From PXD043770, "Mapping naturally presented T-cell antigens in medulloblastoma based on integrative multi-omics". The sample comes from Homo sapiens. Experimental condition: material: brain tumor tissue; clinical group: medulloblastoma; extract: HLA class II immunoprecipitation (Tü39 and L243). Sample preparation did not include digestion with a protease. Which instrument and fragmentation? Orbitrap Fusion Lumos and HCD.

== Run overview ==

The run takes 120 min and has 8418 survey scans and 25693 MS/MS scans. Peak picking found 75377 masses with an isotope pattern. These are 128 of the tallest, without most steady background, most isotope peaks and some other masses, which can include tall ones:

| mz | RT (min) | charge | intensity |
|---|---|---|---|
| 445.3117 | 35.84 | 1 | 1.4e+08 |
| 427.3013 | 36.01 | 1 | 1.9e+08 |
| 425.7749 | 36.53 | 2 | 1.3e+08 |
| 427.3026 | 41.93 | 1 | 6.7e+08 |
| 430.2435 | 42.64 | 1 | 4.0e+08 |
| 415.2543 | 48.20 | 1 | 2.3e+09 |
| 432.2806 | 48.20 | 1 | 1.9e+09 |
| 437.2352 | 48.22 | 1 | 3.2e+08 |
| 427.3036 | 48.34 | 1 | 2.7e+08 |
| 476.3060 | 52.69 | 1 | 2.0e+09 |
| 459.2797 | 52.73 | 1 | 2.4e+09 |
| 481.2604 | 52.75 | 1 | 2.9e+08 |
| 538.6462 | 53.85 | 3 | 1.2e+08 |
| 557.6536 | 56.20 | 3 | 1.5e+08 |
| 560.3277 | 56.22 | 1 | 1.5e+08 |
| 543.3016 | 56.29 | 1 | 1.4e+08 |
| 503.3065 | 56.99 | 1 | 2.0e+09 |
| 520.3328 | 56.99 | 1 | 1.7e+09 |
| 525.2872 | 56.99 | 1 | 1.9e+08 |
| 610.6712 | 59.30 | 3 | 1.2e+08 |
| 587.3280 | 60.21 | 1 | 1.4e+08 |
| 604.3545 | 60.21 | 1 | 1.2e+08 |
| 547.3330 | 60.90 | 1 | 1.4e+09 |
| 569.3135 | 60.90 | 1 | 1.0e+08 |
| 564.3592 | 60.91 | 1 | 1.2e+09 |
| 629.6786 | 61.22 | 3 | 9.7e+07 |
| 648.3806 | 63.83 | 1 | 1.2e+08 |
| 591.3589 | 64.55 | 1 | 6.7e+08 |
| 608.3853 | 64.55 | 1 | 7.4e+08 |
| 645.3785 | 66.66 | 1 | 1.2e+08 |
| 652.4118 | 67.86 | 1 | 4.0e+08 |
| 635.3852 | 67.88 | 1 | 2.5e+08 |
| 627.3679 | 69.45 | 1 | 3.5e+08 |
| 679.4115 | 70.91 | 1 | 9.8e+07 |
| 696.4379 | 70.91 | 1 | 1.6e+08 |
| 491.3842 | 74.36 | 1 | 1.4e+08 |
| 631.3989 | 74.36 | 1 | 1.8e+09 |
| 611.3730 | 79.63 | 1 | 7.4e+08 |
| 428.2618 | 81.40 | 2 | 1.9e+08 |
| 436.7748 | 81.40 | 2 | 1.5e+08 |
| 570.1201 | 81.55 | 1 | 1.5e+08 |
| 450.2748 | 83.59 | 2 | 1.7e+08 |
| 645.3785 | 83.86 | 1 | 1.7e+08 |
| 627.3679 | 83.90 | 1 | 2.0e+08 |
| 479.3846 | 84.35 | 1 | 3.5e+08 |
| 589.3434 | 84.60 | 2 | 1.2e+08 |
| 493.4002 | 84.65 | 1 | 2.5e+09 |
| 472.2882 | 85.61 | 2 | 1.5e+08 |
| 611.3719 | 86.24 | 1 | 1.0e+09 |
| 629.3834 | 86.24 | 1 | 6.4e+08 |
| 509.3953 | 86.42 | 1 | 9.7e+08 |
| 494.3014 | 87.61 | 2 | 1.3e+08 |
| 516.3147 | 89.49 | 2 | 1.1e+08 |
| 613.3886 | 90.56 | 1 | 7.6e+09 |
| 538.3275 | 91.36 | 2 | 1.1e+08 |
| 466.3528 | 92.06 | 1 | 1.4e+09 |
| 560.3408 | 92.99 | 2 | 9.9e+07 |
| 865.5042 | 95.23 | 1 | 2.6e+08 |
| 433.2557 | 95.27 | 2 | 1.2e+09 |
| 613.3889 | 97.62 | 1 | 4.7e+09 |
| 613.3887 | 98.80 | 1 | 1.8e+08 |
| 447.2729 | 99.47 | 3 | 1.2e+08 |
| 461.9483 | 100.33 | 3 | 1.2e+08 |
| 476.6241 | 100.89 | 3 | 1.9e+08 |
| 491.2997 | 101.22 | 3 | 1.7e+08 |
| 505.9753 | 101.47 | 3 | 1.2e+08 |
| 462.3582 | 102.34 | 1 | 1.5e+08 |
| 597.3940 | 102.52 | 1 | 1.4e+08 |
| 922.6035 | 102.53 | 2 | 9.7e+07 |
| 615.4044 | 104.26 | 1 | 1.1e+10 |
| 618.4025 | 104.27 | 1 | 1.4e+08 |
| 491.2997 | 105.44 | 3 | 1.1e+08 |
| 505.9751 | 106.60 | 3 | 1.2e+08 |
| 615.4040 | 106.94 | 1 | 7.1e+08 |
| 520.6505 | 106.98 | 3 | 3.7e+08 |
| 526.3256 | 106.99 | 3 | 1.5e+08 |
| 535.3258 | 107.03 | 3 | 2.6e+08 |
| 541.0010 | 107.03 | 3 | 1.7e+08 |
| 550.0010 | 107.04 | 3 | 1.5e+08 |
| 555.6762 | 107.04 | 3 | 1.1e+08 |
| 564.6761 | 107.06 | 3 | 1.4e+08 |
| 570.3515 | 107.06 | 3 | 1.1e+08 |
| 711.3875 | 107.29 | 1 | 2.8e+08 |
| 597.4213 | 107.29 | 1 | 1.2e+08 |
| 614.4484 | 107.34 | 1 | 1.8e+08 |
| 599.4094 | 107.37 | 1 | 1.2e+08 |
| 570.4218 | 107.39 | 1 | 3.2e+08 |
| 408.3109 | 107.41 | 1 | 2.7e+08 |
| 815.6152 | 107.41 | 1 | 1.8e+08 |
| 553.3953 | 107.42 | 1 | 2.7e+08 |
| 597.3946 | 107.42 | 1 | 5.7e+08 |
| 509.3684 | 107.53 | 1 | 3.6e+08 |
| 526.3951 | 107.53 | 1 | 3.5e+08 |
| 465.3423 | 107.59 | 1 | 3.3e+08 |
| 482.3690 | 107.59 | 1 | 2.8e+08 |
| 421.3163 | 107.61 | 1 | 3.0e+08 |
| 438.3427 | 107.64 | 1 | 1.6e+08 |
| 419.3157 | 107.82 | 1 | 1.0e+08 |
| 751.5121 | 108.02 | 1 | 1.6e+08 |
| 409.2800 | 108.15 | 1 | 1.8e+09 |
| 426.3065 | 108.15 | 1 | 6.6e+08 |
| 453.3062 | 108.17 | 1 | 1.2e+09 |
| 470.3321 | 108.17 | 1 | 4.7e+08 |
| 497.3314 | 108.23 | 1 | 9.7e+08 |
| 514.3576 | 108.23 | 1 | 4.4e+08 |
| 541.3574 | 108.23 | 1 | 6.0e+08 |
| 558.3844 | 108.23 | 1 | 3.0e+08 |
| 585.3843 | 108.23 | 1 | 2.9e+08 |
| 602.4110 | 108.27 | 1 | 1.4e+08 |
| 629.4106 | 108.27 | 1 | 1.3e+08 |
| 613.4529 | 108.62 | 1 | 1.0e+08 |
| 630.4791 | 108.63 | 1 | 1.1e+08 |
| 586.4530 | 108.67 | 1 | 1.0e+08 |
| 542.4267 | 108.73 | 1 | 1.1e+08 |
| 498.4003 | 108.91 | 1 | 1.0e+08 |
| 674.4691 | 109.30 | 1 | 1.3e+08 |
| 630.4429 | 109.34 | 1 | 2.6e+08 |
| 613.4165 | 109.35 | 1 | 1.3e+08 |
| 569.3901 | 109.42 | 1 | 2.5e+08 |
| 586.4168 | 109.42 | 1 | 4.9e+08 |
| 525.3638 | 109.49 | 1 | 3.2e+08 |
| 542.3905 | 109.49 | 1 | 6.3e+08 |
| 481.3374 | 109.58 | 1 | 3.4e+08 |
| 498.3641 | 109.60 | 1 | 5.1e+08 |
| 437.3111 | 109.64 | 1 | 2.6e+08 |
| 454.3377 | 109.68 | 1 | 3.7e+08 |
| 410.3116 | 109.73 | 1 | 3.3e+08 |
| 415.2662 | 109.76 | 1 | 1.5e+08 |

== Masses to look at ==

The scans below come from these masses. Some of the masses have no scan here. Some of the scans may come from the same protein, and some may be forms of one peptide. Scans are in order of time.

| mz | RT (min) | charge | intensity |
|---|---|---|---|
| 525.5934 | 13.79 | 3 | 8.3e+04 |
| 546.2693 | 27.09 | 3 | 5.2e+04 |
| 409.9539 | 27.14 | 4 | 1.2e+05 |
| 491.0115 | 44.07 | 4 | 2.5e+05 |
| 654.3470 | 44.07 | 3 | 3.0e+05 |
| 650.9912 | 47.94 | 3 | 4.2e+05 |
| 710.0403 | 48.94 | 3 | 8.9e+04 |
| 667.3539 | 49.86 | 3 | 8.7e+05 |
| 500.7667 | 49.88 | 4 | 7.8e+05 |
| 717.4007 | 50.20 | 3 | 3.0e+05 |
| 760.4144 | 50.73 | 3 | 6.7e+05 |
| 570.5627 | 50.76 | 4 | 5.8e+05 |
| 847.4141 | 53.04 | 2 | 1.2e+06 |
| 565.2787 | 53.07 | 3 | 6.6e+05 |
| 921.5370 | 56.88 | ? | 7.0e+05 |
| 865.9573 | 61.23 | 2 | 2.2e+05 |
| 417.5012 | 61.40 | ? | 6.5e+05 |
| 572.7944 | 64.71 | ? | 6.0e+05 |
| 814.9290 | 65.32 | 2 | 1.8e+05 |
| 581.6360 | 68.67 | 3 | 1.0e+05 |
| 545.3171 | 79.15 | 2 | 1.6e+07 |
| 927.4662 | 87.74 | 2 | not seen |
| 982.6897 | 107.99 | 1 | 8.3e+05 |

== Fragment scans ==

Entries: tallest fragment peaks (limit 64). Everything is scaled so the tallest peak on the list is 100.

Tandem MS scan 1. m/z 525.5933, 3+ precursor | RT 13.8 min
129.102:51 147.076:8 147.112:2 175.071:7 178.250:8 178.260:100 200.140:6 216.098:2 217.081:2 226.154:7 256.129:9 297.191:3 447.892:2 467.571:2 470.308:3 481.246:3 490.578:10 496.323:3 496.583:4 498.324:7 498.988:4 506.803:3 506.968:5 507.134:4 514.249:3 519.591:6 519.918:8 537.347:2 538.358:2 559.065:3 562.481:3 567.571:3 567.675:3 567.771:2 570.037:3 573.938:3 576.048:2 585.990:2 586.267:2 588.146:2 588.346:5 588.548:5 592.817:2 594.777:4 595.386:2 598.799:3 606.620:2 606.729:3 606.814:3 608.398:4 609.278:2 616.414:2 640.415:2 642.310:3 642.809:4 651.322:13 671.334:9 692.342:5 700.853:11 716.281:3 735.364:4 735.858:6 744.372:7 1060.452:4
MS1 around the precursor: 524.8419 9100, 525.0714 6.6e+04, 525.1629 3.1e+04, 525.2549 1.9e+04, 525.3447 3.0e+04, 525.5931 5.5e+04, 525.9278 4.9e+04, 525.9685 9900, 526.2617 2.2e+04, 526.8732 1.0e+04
Fragment assignments: y6 = 716.281, y9 = 1060.452, y10 2+ = 594.777, y11 2+ = 651.322, y12 2+ = 700.853, y12 3+ = 467.571, y13 2+ = 744.372, y13 3+ = 496.583, b2 = 175.071, b11 2+ = 606.814, b12 2+ = 671.334, b13 2+ = 735.364, y2-H2O = 216.098, y2-NH3 = 217.081, y10-NH3 2+ = 586.267, y11-H2O 2+ = 642.310, y11-NH3 2+ = 642.809, y12-NH3 2+ = 692.342, y13-NH3 2+ = 735.858, b3-H2O = 256.129, a2 = 147.076, precursor-H2O 3+ = 519.591, precursor-NH3 3+ = 519.918
Best hit: SSVLKSKEESHEQS, 99%
From: SPARC-like protein 1 (SPARCL1, Q14515)

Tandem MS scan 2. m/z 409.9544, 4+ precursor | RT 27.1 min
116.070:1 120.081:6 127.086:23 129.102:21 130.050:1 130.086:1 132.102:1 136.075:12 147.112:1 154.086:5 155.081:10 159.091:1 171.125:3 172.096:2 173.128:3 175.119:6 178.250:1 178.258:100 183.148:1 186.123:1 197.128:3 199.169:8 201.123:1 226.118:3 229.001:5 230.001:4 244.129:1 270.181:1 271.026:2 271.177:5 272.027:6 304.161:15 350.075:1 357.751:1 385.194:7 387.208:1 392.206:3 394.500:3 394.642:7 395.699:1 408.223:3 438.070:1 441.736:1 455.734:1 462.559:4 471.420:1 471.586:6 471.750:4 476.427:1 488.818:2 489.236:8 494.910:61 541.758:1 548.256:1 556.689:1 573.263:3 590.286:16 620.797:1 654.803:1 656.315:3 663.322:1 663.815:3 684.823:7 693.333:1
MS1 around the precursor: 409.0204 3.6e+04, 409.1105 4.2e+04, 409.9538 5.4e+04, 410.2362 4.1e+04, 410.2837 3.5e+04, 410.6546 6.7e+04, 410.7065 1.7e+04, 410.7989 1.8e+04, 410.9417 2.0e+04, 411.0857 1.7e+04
Fragment assignments: y1 = 175.119, y2 = 304.161, y5 = 573.263, y8 2+ = 471.750, y12 2+ = 693.333, y12 3+ = 462.559, y13 3+ = 494.910, y14 4+ = 395.699, b2 = 155.081, y10-NH3 2+ = 620.797, y11-NH3 2+ = 656.315, y12-NH3 2+ = 684.823, b6-H2O = 548.256, a2 = 127.086, PGA internal = 226.118, imm. W = 159.091
Best hit: GPPGAWEGRRPGDER, 90%
From: pre-mRNA 3' end processing protein WDR33 (WDR33, Q9C0J8)

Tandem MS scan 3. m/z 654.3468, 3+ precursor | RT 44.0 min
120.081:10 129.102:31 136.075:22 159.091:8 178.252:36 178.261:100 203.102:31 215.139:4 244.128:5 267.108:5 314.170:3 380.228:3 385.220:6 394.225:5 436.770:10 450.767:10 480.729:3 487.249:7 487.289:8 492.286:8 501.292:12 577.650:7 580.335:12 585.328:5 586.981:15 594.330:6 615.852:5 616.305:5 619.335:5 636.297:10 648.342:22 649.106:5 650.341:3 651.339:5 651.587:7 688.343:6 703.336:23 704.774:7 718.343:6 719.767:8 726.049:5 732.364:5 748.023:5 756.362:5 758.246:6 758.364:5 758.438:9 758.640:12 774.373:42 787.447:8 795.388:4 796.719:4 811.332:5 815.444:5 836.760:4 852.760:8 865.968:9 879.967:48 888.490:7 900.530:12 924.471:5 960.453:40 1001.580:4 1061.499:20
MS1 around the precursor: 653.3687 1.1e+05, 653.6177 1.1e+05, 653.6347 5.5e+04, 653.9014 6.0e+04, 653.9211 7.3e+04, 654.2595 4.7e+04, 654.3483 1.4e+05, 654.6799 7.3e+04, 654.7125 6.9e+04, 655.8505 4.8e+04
Fragment assignments: y2 = 203.102, y5 = 616.305, y6 = 703.336, y7 = 774.373, y8 = 960.453, y8 2+ = 480.729, y9 = 1061.499, y15 2+ = 924.471, b6 = 787.447, b6 2+ = 394.225, b7 = 900.530, b7 2+ = 450.767, b8 = 1001.580, b8 2+ = 501.292, b9 2+ = 594.330, b13 2+ = 815.444, b14 2+ = 879.967, y7-H2O = 756.362, b6-H2O 2+ = 385.220, b8-H2O 2+ = 492.286, b9-H2O 2+ = 585.328, precursor-H2O 3+ = 648.342, LT internal = 215.139, imm. Y = 136.075, imm. W = 159.091
Best hit: LPREKYLTWASRQEPS, 99%
From: Immunoglobulin heavy constant alpha 1 (IGHA1, P01876) (or a close relative)

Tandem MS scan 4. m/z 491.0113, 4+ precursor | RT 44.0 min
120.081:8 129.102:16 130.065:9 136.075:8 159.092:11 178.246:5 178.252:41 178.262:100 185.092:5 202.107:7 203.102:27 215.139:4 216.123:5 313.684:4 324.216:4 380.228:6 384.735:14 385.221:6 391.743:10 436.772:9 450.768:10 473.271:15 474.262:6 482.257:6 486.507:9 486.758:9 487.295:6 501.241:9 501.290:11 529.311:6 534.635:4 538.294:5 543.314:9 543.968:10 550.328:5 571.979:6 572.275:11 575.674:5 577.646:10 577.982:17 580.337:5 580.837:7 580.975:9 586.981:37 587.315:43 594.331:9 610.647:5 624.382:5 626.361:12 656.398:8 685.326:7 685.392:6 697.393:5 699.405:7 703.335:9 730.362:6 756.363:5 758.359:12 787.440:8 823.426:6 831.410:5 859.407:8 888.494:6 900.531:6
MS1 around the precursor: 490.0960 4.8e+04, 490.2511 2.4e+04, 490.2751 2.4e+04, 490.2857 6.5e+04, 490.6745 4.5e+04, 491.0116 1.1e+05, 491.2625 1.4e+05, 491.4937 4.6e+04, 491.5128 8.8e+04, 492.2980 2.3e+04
The same neutral mass as scan 3, in a different charge state and at about the same time. The peaks in common include scan 3's b6, b7, b7 2+, b8 2+, b9 2+, y2 and y6.
Fragment assignments: y2 = 203.102, y6 = 703.335, b5 = 624.382, b6 = 787.440, b7 = 900.531, b7 2+ = 450.768, b8 2+ = 501.290, b9 2+ = 594.331, b13 3+ = 543.968, b14 3+ = 586.981, y2-H2O = 185.092, y6-H2O = 685.326, y7-H2O = 756.363, b6-H2O 2+ = 385.221, precursor-H2O 4+ = 486.507, precursor-NH3 4+ = 486.758, SRQE internal = 501.241, imm. Y = 136.075, imm. W = 159.092, b14 3+ isotope = 587.315
Best hit: LPREKYLTWASRQEPS, 99%
From: Immunoglobulin heavy constant alpha 1 (IGHA1, P01876) (or a close relative)

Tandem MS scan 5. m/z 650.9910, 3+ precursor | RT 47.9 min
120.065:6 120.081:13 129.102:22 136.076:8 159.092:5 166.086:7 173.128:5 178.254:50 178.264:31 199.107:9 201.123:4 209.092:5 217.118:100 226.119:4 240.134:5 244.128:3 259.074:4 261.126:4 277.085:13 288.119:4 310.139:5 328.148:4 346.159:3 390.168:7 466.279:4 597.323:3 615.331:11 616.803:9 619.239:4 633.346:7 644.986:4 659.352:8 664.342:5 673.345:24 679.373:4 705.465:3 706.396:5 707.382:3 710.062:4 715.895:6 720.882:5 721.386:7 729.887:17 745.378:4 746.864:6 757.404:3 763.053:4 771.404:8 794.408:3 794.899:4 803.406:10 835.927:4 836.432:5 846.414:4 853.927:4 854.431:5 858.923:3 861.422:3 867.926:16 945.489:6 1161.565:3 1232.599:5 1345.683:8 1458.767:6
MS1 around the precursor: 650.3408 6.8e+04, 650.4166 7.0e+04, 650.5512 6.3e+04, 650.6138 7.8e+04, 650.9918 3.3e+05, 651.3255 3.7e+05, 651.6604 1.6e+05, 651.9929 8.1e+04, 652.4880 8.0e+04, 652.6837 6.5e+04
Fragment assignments: y1 = 120.065, y2 = 217.118, y3 = 346.159, b6 = 745.378, b7 = 846.414, b8 = 945.489, b10 = 1161.565, b11 = 1232.599, b11 2+ = 616.803, b12 = 1345.683, b12 2+ = 673.345, b13 = 1458.767, b13 2+ = 729.887, b14 2+ = 803.406, b15 2+ = 867.926, y2-H2O = 199.107, y3-H2O = 328.148, b2-H2O = 240.134, b12-H2O 2+ = 664.342, b13-H2O 2+ = 720.882, b14-NH3 2+ = 794.899, b15-H2O 2+ = 858.923, precursor-H2O 3+ = 644.986, TV-CO internal = 173.128, TV internal = 201.123, M[+15.9949]E-H2O internal = 259.074, LM[+15.9949] internal = 261.126, M[+15.9949]E internal = 277.085, SEA internal = 288.119, LM[+15.9949]E internal = 390.168, b13-H2O 2+ isotope = 721.386
Best hit: KETEEKTVSEALLM[+15.9949]EPT, 99%
From: SPARC-like protein 1 (SPARCL1, Q14515)

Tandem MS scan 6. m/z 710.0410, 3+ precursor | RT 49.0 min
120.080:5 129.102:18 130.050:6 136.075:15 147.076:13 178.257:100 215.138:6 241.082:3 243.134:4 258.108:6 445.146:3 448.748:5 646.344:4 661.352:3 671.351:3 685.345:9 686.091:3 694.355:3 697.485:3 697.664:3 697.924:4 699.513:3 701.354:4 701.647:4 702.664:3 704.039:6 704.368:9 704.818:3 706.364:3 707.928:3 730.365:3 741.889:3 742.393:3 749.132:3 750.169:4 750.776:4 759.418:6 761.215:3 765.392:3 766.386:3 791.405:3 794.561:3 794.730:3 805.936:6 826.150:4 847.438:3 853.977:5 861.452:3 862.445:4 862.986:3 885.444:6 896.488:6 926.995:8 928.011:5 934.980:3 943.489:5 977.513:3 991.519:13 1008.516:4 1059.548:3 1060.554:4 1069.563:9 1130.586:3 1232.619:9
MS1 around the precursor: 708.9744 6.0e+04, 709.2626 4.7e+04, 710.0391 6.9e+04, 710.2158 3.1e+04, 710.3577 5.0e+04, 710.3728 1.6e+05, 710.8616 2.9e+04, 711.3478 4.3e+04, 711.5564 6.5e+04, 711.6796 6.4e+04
Fragment assignments: y1 = 147.076, y5 = 646.344, y6 = 759.418, y7 = 896.488, y7 2+ = 448.748, y8 = 1059.548, y9 = 1130.586, y13 2+ = 765.392, y16 2+ = 943.489, b2 = 243.134, b8 = 885.444, b10 = 1069.563, b11 = 1232.619, b12 2+ = 685.345, b13 2+ = 741.889, b14 2+ = 805.936, b16 2+ = 926.995, b17 2+ = 991.519, y1-NH3 = 130.050, y2-H2O = 258.108, y6-NH3 = 742.393, y16-NH3 2+ = 934.980, b15-NH3 2+ = 853.977, a2 = 215.138, precursor-H2O 3+ = 704.039, precursor-NH3 3+ = 704.368, imm. Y = 136.075
Best hit: LEAERAQSIAYHLKIEEQ, 99%
From: SPARC-like protein 1 (SPARCL1, Q14515)

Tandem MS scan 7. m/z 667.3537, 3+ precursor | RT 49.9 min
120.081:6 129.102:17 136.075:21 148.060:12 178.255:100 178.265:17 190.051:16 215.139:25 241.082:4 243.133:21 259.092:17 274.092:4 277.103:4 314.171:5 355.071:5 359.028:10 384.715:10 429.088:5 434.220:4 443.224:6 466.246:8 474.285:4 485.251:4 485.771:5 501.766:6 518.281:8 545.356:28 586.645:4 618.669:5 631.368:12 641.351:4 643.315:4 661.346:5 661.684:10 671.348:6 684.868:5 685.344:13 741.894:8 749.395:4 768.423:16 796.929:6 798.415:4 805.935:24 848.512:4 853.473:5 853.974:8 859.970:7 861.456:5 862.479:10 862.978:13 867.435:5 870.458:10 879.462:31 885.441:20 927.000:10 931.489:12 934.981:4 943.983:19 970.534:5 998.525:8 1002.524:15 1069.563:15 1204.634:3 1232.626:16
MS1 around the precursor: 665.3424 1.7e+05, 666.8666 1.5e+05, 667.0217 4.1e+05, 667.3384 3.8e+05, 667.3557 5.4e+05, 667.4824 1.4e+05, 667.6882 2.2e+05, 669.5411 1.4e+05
Compared with scan 6, this peptide measures about 128.06 Da lighter. Recurring here: that scan's b2, b8, b10, b11, b12 2+, b13 2+, b14 2+ and b16 2+. Shifted by that mass, divided by the ion's charge: that scan's y5 to 518.281 (y4 here), y6 to 631.368 (y5 here), y7 to 768.423 (y6 here), y7 2+ to 384.715 (y6 2+ here), y8 to 931.489 (y7 here).
Fragment assignments: y1 = 148.060, y2 = 277.103, y4 = 518.281, y5 = 631.368, y6 = 768.423, y6 2+ = 384.715, y7 = 931.489, y7 2+ = 466.246, y8 = 1002.524, y8 2+ = 501.766, y15 2+ = 879.462, y15 3+ = 586.645, y16 2+ = 943.983, b2 = 243.133, b3 = 314.171, b7 = 798.415, b8 = 885.441, b8 2+ = 443.224, b9 = 998.525, b10 = 1069.563, b11 = 1232.626, b12 2+ = 685.344, b13 2+ = 741.894, b14 2+ = 805.935, b15 2+ = 862.479, b16 2+ = 927.000, y2-H2O = 259.092, y15-H2O 2+ = 870.458, y16-H2O 2+ = 934.981, b8-H2O = 867.435, b8-H2O 2+ = 434.220, b14-H2O 2+ = 796.929, b15-H2O 2+ = 853.473, a2 = 215.139, a9 = 970.534, a11 = 1204.634, precursor-H2O 3+ = 661.346, IAYH internal = 485.251, imm. Y = 136.075, precursor-H2O 3+ isotope = 661.684, b15-H2O 2+ isotope = 853.974, b15 2+ isotope = 862.978
Best hit: LEAERAQSIAYHLKIEE, 99%
From: SPARC-like protein 1 (SPARCL1, Q14515)

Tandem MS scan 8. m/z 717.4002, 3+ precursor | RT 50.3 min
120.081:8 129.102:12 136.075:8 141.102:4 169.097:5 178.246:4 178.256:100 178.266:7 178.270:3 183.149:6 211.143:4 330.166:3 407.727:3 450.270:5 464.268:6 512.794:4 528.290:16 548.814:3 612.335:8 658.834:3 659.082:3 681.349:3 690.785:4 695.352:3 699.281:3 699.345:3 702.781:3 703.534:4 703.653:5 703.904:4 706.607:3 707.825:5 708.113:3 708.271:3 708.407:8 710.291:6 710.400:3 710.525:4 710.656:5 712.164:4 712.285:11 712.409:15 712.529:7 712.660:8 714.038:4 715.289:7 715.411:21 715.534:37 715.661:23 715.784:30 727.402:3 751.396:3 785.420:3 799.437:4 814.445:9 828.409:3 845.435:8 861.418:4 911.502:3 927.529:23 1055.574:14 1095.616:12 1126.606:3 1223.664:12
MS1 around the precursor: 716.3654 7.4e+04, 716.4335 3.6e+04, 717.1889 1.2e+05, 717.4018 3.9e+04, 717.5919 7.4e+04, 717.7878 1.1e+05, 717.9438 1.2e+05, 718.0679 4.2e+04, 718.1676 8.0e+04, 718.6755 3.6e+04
Fragment assignments: y3 = 330.166, y8 = 845.435, y10 = 1055.574, y10 2+ = 528.290, y11 = 1126.606, y12 = 1223.664, y12 2+ = 612.335, b7 = 814.445, b7 2+ = 407.727, b8 = 927.529, b8 2+ = 464.268, b9 2+ = 512.794, b10 = 1095.616, y8-NH3 = 828.409, b13-H2O 2+ = 708.407, imm. F = 120.081
Best hit: KPKDPTFIPAPIQAKTSPVD, 90%
From: Angiotensinogen (AGT, P01019)

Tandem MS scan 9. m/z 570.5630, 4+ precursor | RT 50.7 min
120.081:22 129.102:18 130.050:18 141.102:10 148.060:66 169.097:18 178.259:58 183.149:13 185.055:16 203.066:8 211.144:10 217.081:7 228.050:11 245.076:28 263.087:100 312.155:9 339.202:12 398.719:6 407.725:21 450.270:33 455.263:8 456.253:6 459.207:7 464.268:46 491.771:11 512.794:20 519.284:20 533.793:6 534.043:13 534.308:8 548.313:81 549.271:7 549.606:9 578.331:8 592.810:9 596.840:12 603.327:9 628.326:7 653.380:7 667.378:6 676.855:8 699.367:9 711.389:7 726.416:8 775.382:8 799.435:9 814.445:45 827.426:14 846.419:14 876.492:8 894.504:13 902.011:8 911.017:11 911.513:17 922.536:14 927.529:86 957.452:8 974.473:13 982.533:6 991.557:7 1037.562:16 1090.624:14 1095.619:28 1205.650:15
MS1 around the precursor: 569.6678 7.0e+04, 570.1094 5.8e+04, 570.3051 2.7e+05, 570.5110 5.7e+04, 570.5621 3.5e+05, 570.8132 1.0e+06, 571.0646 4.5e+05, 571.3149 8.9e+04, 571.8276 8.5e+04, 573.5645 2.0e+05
Relative to scan 8, the neutral mass is about 129.04 Da heavier. The peaks in common include that scan's b7, b7 2+, b8, b8 2+, b9 2+ and b10. Moved by the same mass, divided by the ion's charge: scan 8's y3 to 459.207 (y4 here), y8 to 974.473 (y9 here), y10 2+ to 592.810 (y11 2+ here), y12 2+ to 676.855 (y13 2+ here).
Fragment assignments: y1 = 148.060, y2 = 263.087, y4 = 459.207, y7 = 775.382, y8 = 846.419, y9 = 974.473, y11 2+ = 592.810, y12 2+ = 628.326, y13 2+ = 676.855, b6 = 667.378, b7 = 814.445, b7 2+ = 407.725, b8 = 927.529, b8 2+ = 464.268, b9 2+ = 512.794, b10 = 1095.619, b10 2+ = 548.313, b11 2+ = 596.840, b12 2+ = 653.380, b17 2+ = 911.017, b20 3+ = 711.389, y1-H2O = 130.050, y2-H2O = 245.076, y9-NH3 = 957.452, b7-H2O 2+ = 398.719, b8-H2O 2+ = 455.263, b17-H2O 2+ = 902.011, PA-CO internal = 141.102, PA internal = 169.097, IP-CO internal = 183.149, IP internal = 211.144, PVD internal = 312.155, PIQ internal = 339.202, PAPIQA internal = 578.331, imm. F = 120.081, b17 2+ isotope = 911.513
Best hit: KPKDPTFIPAPIQAKTSPVDE, 99%
From: Angiotensinogen (AGT, P01019)

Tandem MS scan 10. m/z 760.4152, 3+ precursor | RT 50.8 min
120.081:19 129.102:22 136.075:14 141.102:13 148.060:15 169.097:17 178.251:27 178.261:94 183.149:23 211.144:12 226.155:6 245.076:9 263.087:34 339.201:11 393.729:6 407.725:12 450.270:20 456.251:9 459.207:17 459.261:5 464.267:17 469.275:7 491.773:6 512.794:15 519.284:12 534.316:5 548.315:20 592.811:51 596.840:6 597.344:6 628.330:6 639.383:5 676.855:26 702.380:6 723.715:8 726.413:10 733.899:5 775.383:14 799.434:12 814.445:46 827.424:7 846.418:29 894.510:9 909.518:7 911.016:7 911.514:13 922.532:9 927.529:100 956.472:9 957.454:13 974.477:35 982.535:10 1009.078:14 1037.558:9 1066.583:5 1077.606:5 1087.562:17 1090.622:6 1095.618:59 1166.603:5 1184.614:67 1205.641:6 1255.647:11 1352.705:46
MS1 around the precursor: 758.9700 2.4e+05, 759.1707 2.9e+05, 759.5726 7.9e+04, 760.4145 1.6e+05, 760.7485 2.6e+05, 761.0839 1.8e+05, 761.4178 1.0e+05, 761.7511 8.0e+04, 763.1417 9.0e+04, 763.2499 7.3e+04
Same neutral mass as scan 9, in a different charge state and at about the same time. Recurring here: scan 9's y2, y4, y7, y8, y9, y11 2+, y12 2+ and y13 2+.
Fragment assignments: y1 = 148.060, y2 = 263.087, y4 = 459.207, y7 = 775.383, y8 = 846.418, y9 = 974.477, y10 = 1087.562, y11 = 1184.614, y11 2+ = 592.811, y12 = 1255.647, y12 2+ = 628.330, y13 = 1352.705, y13 2+ = 676.855, b2 = 226.155, b4 = 469.275, b7 = 814.445, b7 2+ = 407.725, b8 = 927.529, b8 2+ = 464.267, b9 2+ = 512.794, b10 = 1095.618, b10 2+ = 548.315, b11 2+ = 596.840, b17 2+ = 911.016, b19 2+ = 1009.078, b20 2+ = 1066.583, y2-H2O = 245.076, y9-H2O = 956.472, y9-NH3 = 957.454, y11-H2O = 1166.603, b8-H2O = 909.518, b10-H2O = 1077.606, PA-CO internal = 141.102, PA internal = 169.097, IP-CO internal = 183.149, IP internal = 211.144, PIQ internal = 339.201, PTFI internal = 459.261, PIQAKT internal = 639.383, imm. F = 120.081, b11 2+ isotope = 597.344, b17 2+ isotope = 911.514
Best hit: KPKDPTFIPAPIQAKTSPVDE, 99%
From: Angiotensinogen (AGT, P01019)

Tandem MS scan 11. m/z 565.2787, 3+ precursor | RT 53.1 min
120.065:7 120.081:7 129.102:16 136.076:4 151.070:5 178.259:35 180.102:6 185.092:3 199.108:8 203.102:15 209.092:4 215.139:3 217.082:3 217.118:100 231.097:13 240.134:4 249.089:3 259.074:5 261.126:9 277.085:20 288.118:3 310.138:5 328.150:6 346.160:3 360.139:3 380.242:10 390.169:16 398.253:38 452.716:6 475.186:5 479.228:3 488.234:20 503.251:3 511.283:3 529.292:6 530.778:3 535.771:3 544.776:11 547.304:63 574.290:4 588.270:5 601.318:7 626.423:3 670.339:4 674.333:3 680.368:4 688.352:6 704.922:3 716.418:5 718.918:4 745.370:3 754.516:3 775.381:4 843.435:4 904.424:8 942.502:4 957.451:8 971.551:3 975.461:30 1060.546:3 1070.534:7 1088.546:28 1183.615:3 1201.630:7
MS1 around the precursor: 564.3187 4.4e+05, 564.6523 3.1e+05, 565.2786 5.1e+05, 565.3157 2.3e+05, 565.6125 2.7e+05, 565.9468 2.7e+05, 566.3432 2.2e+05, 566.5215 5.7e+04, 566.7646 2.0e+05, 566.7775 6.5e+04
Relative to scan 5, the neutral mass is about 257.14 Da lighter. Recurring here: that scan's y1, y2 and y3. Shifted by that mass: scan 5's b6 to 488.234 (b4 here), b8 to 688.352 (b6 here), b10 to 904.424 (b8 here), b11 to 975.461 (b9 here), b12 to 1088.546 (b10 here).
Fragment assignments: y1 = 120.065, y2 = 217.118, y3 = 346.160, b2 = 231.097, b3 = 360.139, b4 = 488.234, b6 = 688.352, b7 = 775.381, b8 = 904.424, b8 2+ = 452.716, b9 = 975.461, b10 = 1088.546, b10 2+ = 544.776, b11 = 1201.630, b11 2+ = 601.318, y2-H2O = 199.108, y3-H2O = 328.150, y4-H2O = 475.186, y5-H2O = 588.270, b6-H2O = 670.339, b9-H2O = 957.451, b9-H2O 2+ = 479.228, b10-H2O = 1070.534, b10-H2O 2+ = 535.771, b11-H2O = 1183.615, a2 = 203.102, a10 = 1060.546, SE internal = 217.082, M[+15.9949]E-CO internal = 249.089, M[+15.9949]E-H2O internal = 259.074, LM[+15.9949] internal = 261.126, M[+15.9949]E internal = 277.085, SEA internal = 288.118, LM[+15.9949]E internal = 390.169, LLM[+15.9949]E internal = 503.251
Best hit: TEEKTVSEALLM[+15.9949]EPT, 99%
From: SPARC-like protein 1 (SPARCL1, Q14515)

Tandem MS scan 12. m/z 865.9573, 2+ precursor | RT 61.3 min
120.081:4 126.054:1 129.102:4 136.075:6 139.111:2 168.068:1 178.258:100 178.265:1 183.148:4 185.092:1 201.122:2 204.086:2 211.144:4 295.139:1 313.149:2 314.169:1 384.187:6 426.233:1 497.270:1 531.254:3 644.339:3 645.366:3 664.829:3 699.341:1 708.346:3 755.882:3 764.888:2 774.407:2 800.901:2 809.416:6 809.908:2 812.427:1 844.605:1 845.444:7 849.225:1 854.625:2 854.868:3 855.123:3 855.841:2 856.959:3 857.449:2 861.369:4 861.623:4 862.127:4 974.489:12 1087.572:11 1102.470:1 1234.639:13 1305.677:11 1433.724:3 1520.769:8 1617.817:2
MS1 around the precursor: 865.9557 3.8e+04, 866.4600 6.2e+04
Fragment assignments: y6 = 645.366, y7 = 774.407, y8 = 845.444, y9 = 974.489, y10 = 1087.572, y11 = 1234.639, y12 = 1305.677, y13 = 1433.724, y14 = 1520.769, y15 = 1617.817, y15 2+ = 809.416, b2 = 211.144, b4 = 426.233, b5 = 497.270, b6 = 644.339, b14 2+ = 764.888, y15-NH3 2+ = 800.901, b14-H2O 2+ = 755.882, b15-H2O 2+ = 812.427, a2 = 183.148, precursor-NH3 2+ = 857.449, PSQ-H2O internal = 295.139, PSQ internal = 313.149, LEA internal = 314.169, PSQA internal = 384.187, PSQAF internal = 531.254, imm. F = 120.081
Best hit: IPSQAFLEAERAQSIA, 99%
From: SPARC-like protein 1 (SPARCL1, Q14515)

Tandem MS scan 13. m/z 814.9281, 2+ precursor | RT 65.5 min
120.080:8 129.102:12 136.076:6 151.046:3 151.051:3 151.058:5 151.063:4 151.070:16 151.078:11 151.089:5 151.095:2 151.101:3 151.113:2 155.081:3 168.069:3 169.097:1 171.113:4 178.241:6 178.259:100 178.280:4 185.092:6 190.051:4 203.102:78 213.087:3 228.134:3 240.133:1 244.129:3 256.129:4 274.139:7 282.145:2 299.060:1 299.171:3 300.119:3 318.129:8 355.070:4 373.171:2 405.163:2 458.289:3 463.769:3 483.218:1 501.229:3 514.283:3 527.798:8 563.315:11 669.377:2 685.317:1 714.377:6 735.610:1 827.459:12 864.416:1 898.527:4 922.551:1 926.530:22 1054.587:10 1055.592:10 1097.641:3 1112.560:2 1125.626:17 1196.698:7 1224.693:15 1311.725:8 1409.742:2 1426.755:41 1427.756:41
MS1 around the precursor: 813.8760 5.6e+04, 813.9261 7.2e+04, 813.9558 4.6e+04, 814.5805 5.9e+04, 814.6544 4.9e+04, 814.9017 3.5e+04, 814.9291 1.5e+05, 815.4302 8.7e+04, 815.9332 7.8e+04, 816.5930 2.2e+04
Fragment assignments: y2 = 203.102, y3 = 318.129, y4 = 405.163, b6 = 714.377, b7 = 827.459, b8 = 926.530, b8 2+ = 463.769, b9 = 1054.587, b9 2+ = 527.798, b10 = 1125.626, b10 2+ = 563.315, b11 = 1224.693, b12 = 1311.725, b13 = 1426.755, y2-H2O = 185.092, y3-H2O = 300.119, y7-H2O = 685.317, a11 = 1196.698, AV internal = 171.113, DP internal = 213.087, VQ internal = 228.134, VQA internal = 299.171, AVSD internal = 373.171, b9 isotope = 1055.592, b13 isotope = 1427.756
Best hit: VERLSELVQAVSDPS, 99%
From: Tripeptidyl-peptidase 1 (TPP1, O14773)

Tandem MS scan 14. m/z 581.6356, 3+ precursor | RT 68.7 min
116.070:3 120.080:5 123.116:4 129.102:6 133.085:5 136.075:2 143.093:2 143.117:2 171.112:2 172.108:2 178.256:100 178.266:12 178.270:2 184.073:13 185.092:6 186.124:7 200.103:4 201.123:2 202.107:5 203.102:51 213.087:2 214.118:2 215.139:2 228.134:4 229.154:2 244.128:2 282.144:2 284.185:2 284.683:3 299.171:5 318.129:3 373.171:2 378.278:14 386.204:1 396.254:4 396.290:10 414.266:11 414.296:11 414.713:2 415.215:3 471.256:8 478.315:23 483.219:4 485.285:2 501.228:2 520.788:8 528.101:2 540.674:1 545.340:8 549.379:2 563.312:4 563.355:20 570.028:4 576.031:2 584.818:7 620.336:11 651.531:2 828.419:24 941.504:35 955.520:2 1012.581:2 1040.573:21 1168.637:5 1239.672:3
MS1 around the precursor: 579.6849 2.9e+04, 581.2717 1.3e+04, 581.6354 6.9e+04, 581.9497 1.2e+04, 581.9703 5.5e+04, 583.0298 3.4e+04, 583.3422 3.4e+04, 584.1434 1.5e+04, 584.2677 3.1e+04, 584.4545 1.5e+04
Against scan 13, this peptide measures about 114.04 Da heavier. Shared peaks include that scan's y2 and y3. Moved by the same mass, divided by the ion's charge: scan 13's b6 to 828.419 (b7 here), b7 to 941.504 (b8 here), b8 to 1040.573 (b9 here), b8 2+ to 520.788 (b9 2+ here), b9 to 1168.637 (b10 here).
Fragment assignments: y2 = 203.102, y3 = 318.129, b2 = 214.118, b7 = 828.419, b7 2+ = 414.713, b8 = 941.504, b8 2+ = 471.256, b9 = 1040.573, b9 2+ = 520.788, b10 = 1168.637, b10 2+ = 584.818, b11 = 1239.672, b11 2+ = 620.336, y2-H2O = 185.092, a2 = 186.124, a9 = 1012.581, VQA internal = 299.171, AVSD internal = 373.171, QAVS internal = 386.204
Best hit: NVERLSELVQAVSDPS, 99%
From: Tripeptidyl-peptidase 1 (TPP1, O14773)

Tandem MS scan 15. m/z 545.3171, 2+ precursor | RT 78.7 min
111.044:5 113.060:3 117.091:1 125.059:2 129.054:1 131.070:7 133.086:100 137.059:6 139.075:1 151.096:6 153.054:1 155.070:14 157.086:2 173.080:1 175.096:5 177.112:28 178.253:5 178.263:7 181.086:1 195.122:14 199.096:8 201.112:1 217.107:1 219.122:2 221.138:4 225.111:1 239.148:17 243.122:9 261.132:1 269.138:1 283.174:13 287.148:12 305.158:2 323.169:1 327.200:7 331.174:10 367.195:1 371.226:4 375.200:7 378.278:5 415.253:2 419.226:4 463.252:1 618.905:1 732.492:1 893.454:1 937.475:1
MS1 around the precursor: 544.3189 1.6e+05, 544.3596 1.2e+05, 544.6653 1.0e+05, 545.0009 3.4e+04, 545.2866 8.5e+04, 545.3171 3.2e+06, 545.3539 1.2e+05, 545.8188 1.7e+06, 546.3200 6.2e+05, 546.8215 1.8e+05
Fragment assignments: none made
Best hit: no confident match

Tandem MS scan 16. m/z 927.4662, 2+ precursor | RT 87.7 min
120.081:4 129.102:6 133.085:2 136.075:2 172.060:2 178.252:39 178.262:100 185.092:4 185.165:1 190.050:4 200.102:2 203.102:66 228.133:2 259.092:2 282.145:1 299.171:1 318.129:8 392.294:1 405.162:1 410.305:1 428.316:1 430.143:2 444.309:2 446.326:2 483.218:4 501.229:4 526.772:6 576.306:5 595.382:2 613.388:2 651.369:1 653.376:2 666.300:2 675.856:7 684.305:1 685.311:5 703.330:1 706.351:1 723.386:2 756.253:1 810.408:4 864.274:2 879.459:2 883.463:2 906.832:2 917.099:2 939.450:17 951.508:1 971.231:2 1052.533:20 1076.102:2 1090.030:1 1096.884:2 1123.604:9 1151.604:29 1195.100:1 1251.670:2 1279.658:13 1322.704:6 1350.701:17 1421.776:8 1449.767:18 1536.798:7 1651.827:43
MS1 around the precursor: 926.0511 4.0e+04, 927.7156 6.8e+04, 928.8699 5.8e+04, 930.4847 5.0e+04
Against scan 14, the neutral mass is about 111.03 Da heavier. Recurring here: that scan's y2 and y3. Shifted by that mass, divided by the ion's charge: that scan's b7 to 939.450 (b8 here), b8 to 1052.533 (b9 here), b8 2+ to 526.772 (b9 2+ here), b9 to 1151.604 (b10 here), b9 2+ to 576.306 (b10 2+ here).
Fragment assignments: y2 = 203.102, y3 = 318.129, y4 = 405.162, y7 = 703.330, b7 = 810.408, b8 = 939.450, b9 = 1052.533, b9 2+ = 526.772, b10 = 1151.604, b10 2+ = 576.306, b11 = 1279.658, b12 = 1350.701, b12 2+ = 675.856, b13 = 1449.767, b14 = 1536.798, b15 = 1651.827, y2-H2O = 185.092, y7-H2O = 685.311, b6-NH3 = 706.351, a10 = 1123.604, a11 = 1251.670, a12 = 1322.704, a13 = 1421.776, QA internal = 200.102, VQ internal = 228.133, VQA internal = 299.171
Best hit: [-17.0265]-QNVERLSELVQAVSDPS, 99%
From: Tripeptidyl-peptidase 1 (TPP1, O14773)

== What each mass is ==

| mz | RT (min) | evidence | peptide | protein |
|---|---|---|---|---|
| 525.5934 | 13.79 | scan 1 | SSVLKSKEESHEQS | SPARCL1 |
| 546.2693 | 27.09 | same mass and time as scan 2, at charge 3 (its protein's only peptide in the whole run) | GPPGAWEGRRPGDER | WDR33 (rests on one peptide) |
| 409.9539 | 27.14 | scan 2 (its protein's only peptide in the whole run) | GPPGAWEGRRPGDER | WDR33 (rests on one peptide) |
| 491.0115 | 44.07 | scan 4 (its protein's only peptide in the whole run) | LPREKYLTWASRQEPS | IGHA1 (or a close relative) (rests on one peptide) |
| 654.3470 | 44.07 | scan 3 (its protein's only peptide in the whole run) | LPREKYLTWASRQEPS | IGHA1 (or a close relative) (rests on one peptide) |
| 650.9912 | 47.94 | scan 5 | KETEEKTVSEALLM[+15.9949]EPT | SPARCL1 |
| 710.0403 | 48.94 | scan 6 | LEAERAQSIAYHLKIEEQ | SPARCL1 |
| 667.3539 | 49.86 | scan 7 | LEAERAQSIAYHLKIEE | SPARCL1 |
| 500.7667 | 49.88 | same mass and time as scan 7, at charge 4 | LEAERAQSIAYHLKIEE | SPARCL1 |
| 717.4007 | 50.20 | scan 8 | KPKDPTFIPAPIQAKTSPVD | AGT |
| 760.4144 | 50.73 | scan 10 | KPKDPTFIPAPIQAKTSPVDE | AGT |
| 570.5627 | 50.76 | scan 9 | KPKDPTFIPAPIQAKTSPVDE | AGT |
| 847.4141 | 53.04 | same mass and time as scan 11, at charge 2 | TEEKTVSEALLM[+15.9949]EPT | SPARCL1 |
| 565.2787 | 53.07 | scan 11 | TEEKTVSEALLM[+15.9949]EPT | SPARCL1 |
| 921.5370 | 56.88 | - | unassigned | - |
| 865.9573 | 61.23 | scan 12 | IPSQAFLEAERAQSIA | SPARCL1 |
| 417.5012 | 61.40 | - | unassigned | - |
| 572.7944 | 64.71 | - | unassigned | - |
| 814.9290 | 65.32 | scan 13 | VERLSELVQAVSDPS | TPP1 |
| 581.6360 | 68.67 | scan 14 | NVERLSELVQAVSDPS | TPP1 |
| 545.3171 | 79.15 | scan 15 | unassigned | - |
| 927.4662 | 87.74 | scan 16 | [-17.0265]-QNVERLSELVQAVSDPS | TPP1 |
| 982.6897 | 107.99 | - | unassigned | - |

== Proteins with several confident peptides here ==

- Scans 1, 5, 6, 7, 11 and 12: 6 peptides of SPARC-like protein 1 (SPARCL1, Q14515). These scans cover residues 71-84, 309-325 and 363-386 of its 664 residues.
- Scans 8, 9 and 10: 2 peptides of Angiotensinogen (AGT, P01019). These scans cover residues 52-72 of its 476 residues.
- Scans 13, 14 and 16: 3 peptides of Tripeptidyl-peptidase 1 (TPP1, O14773). These scans cover residues 56-72 of its 563 residues.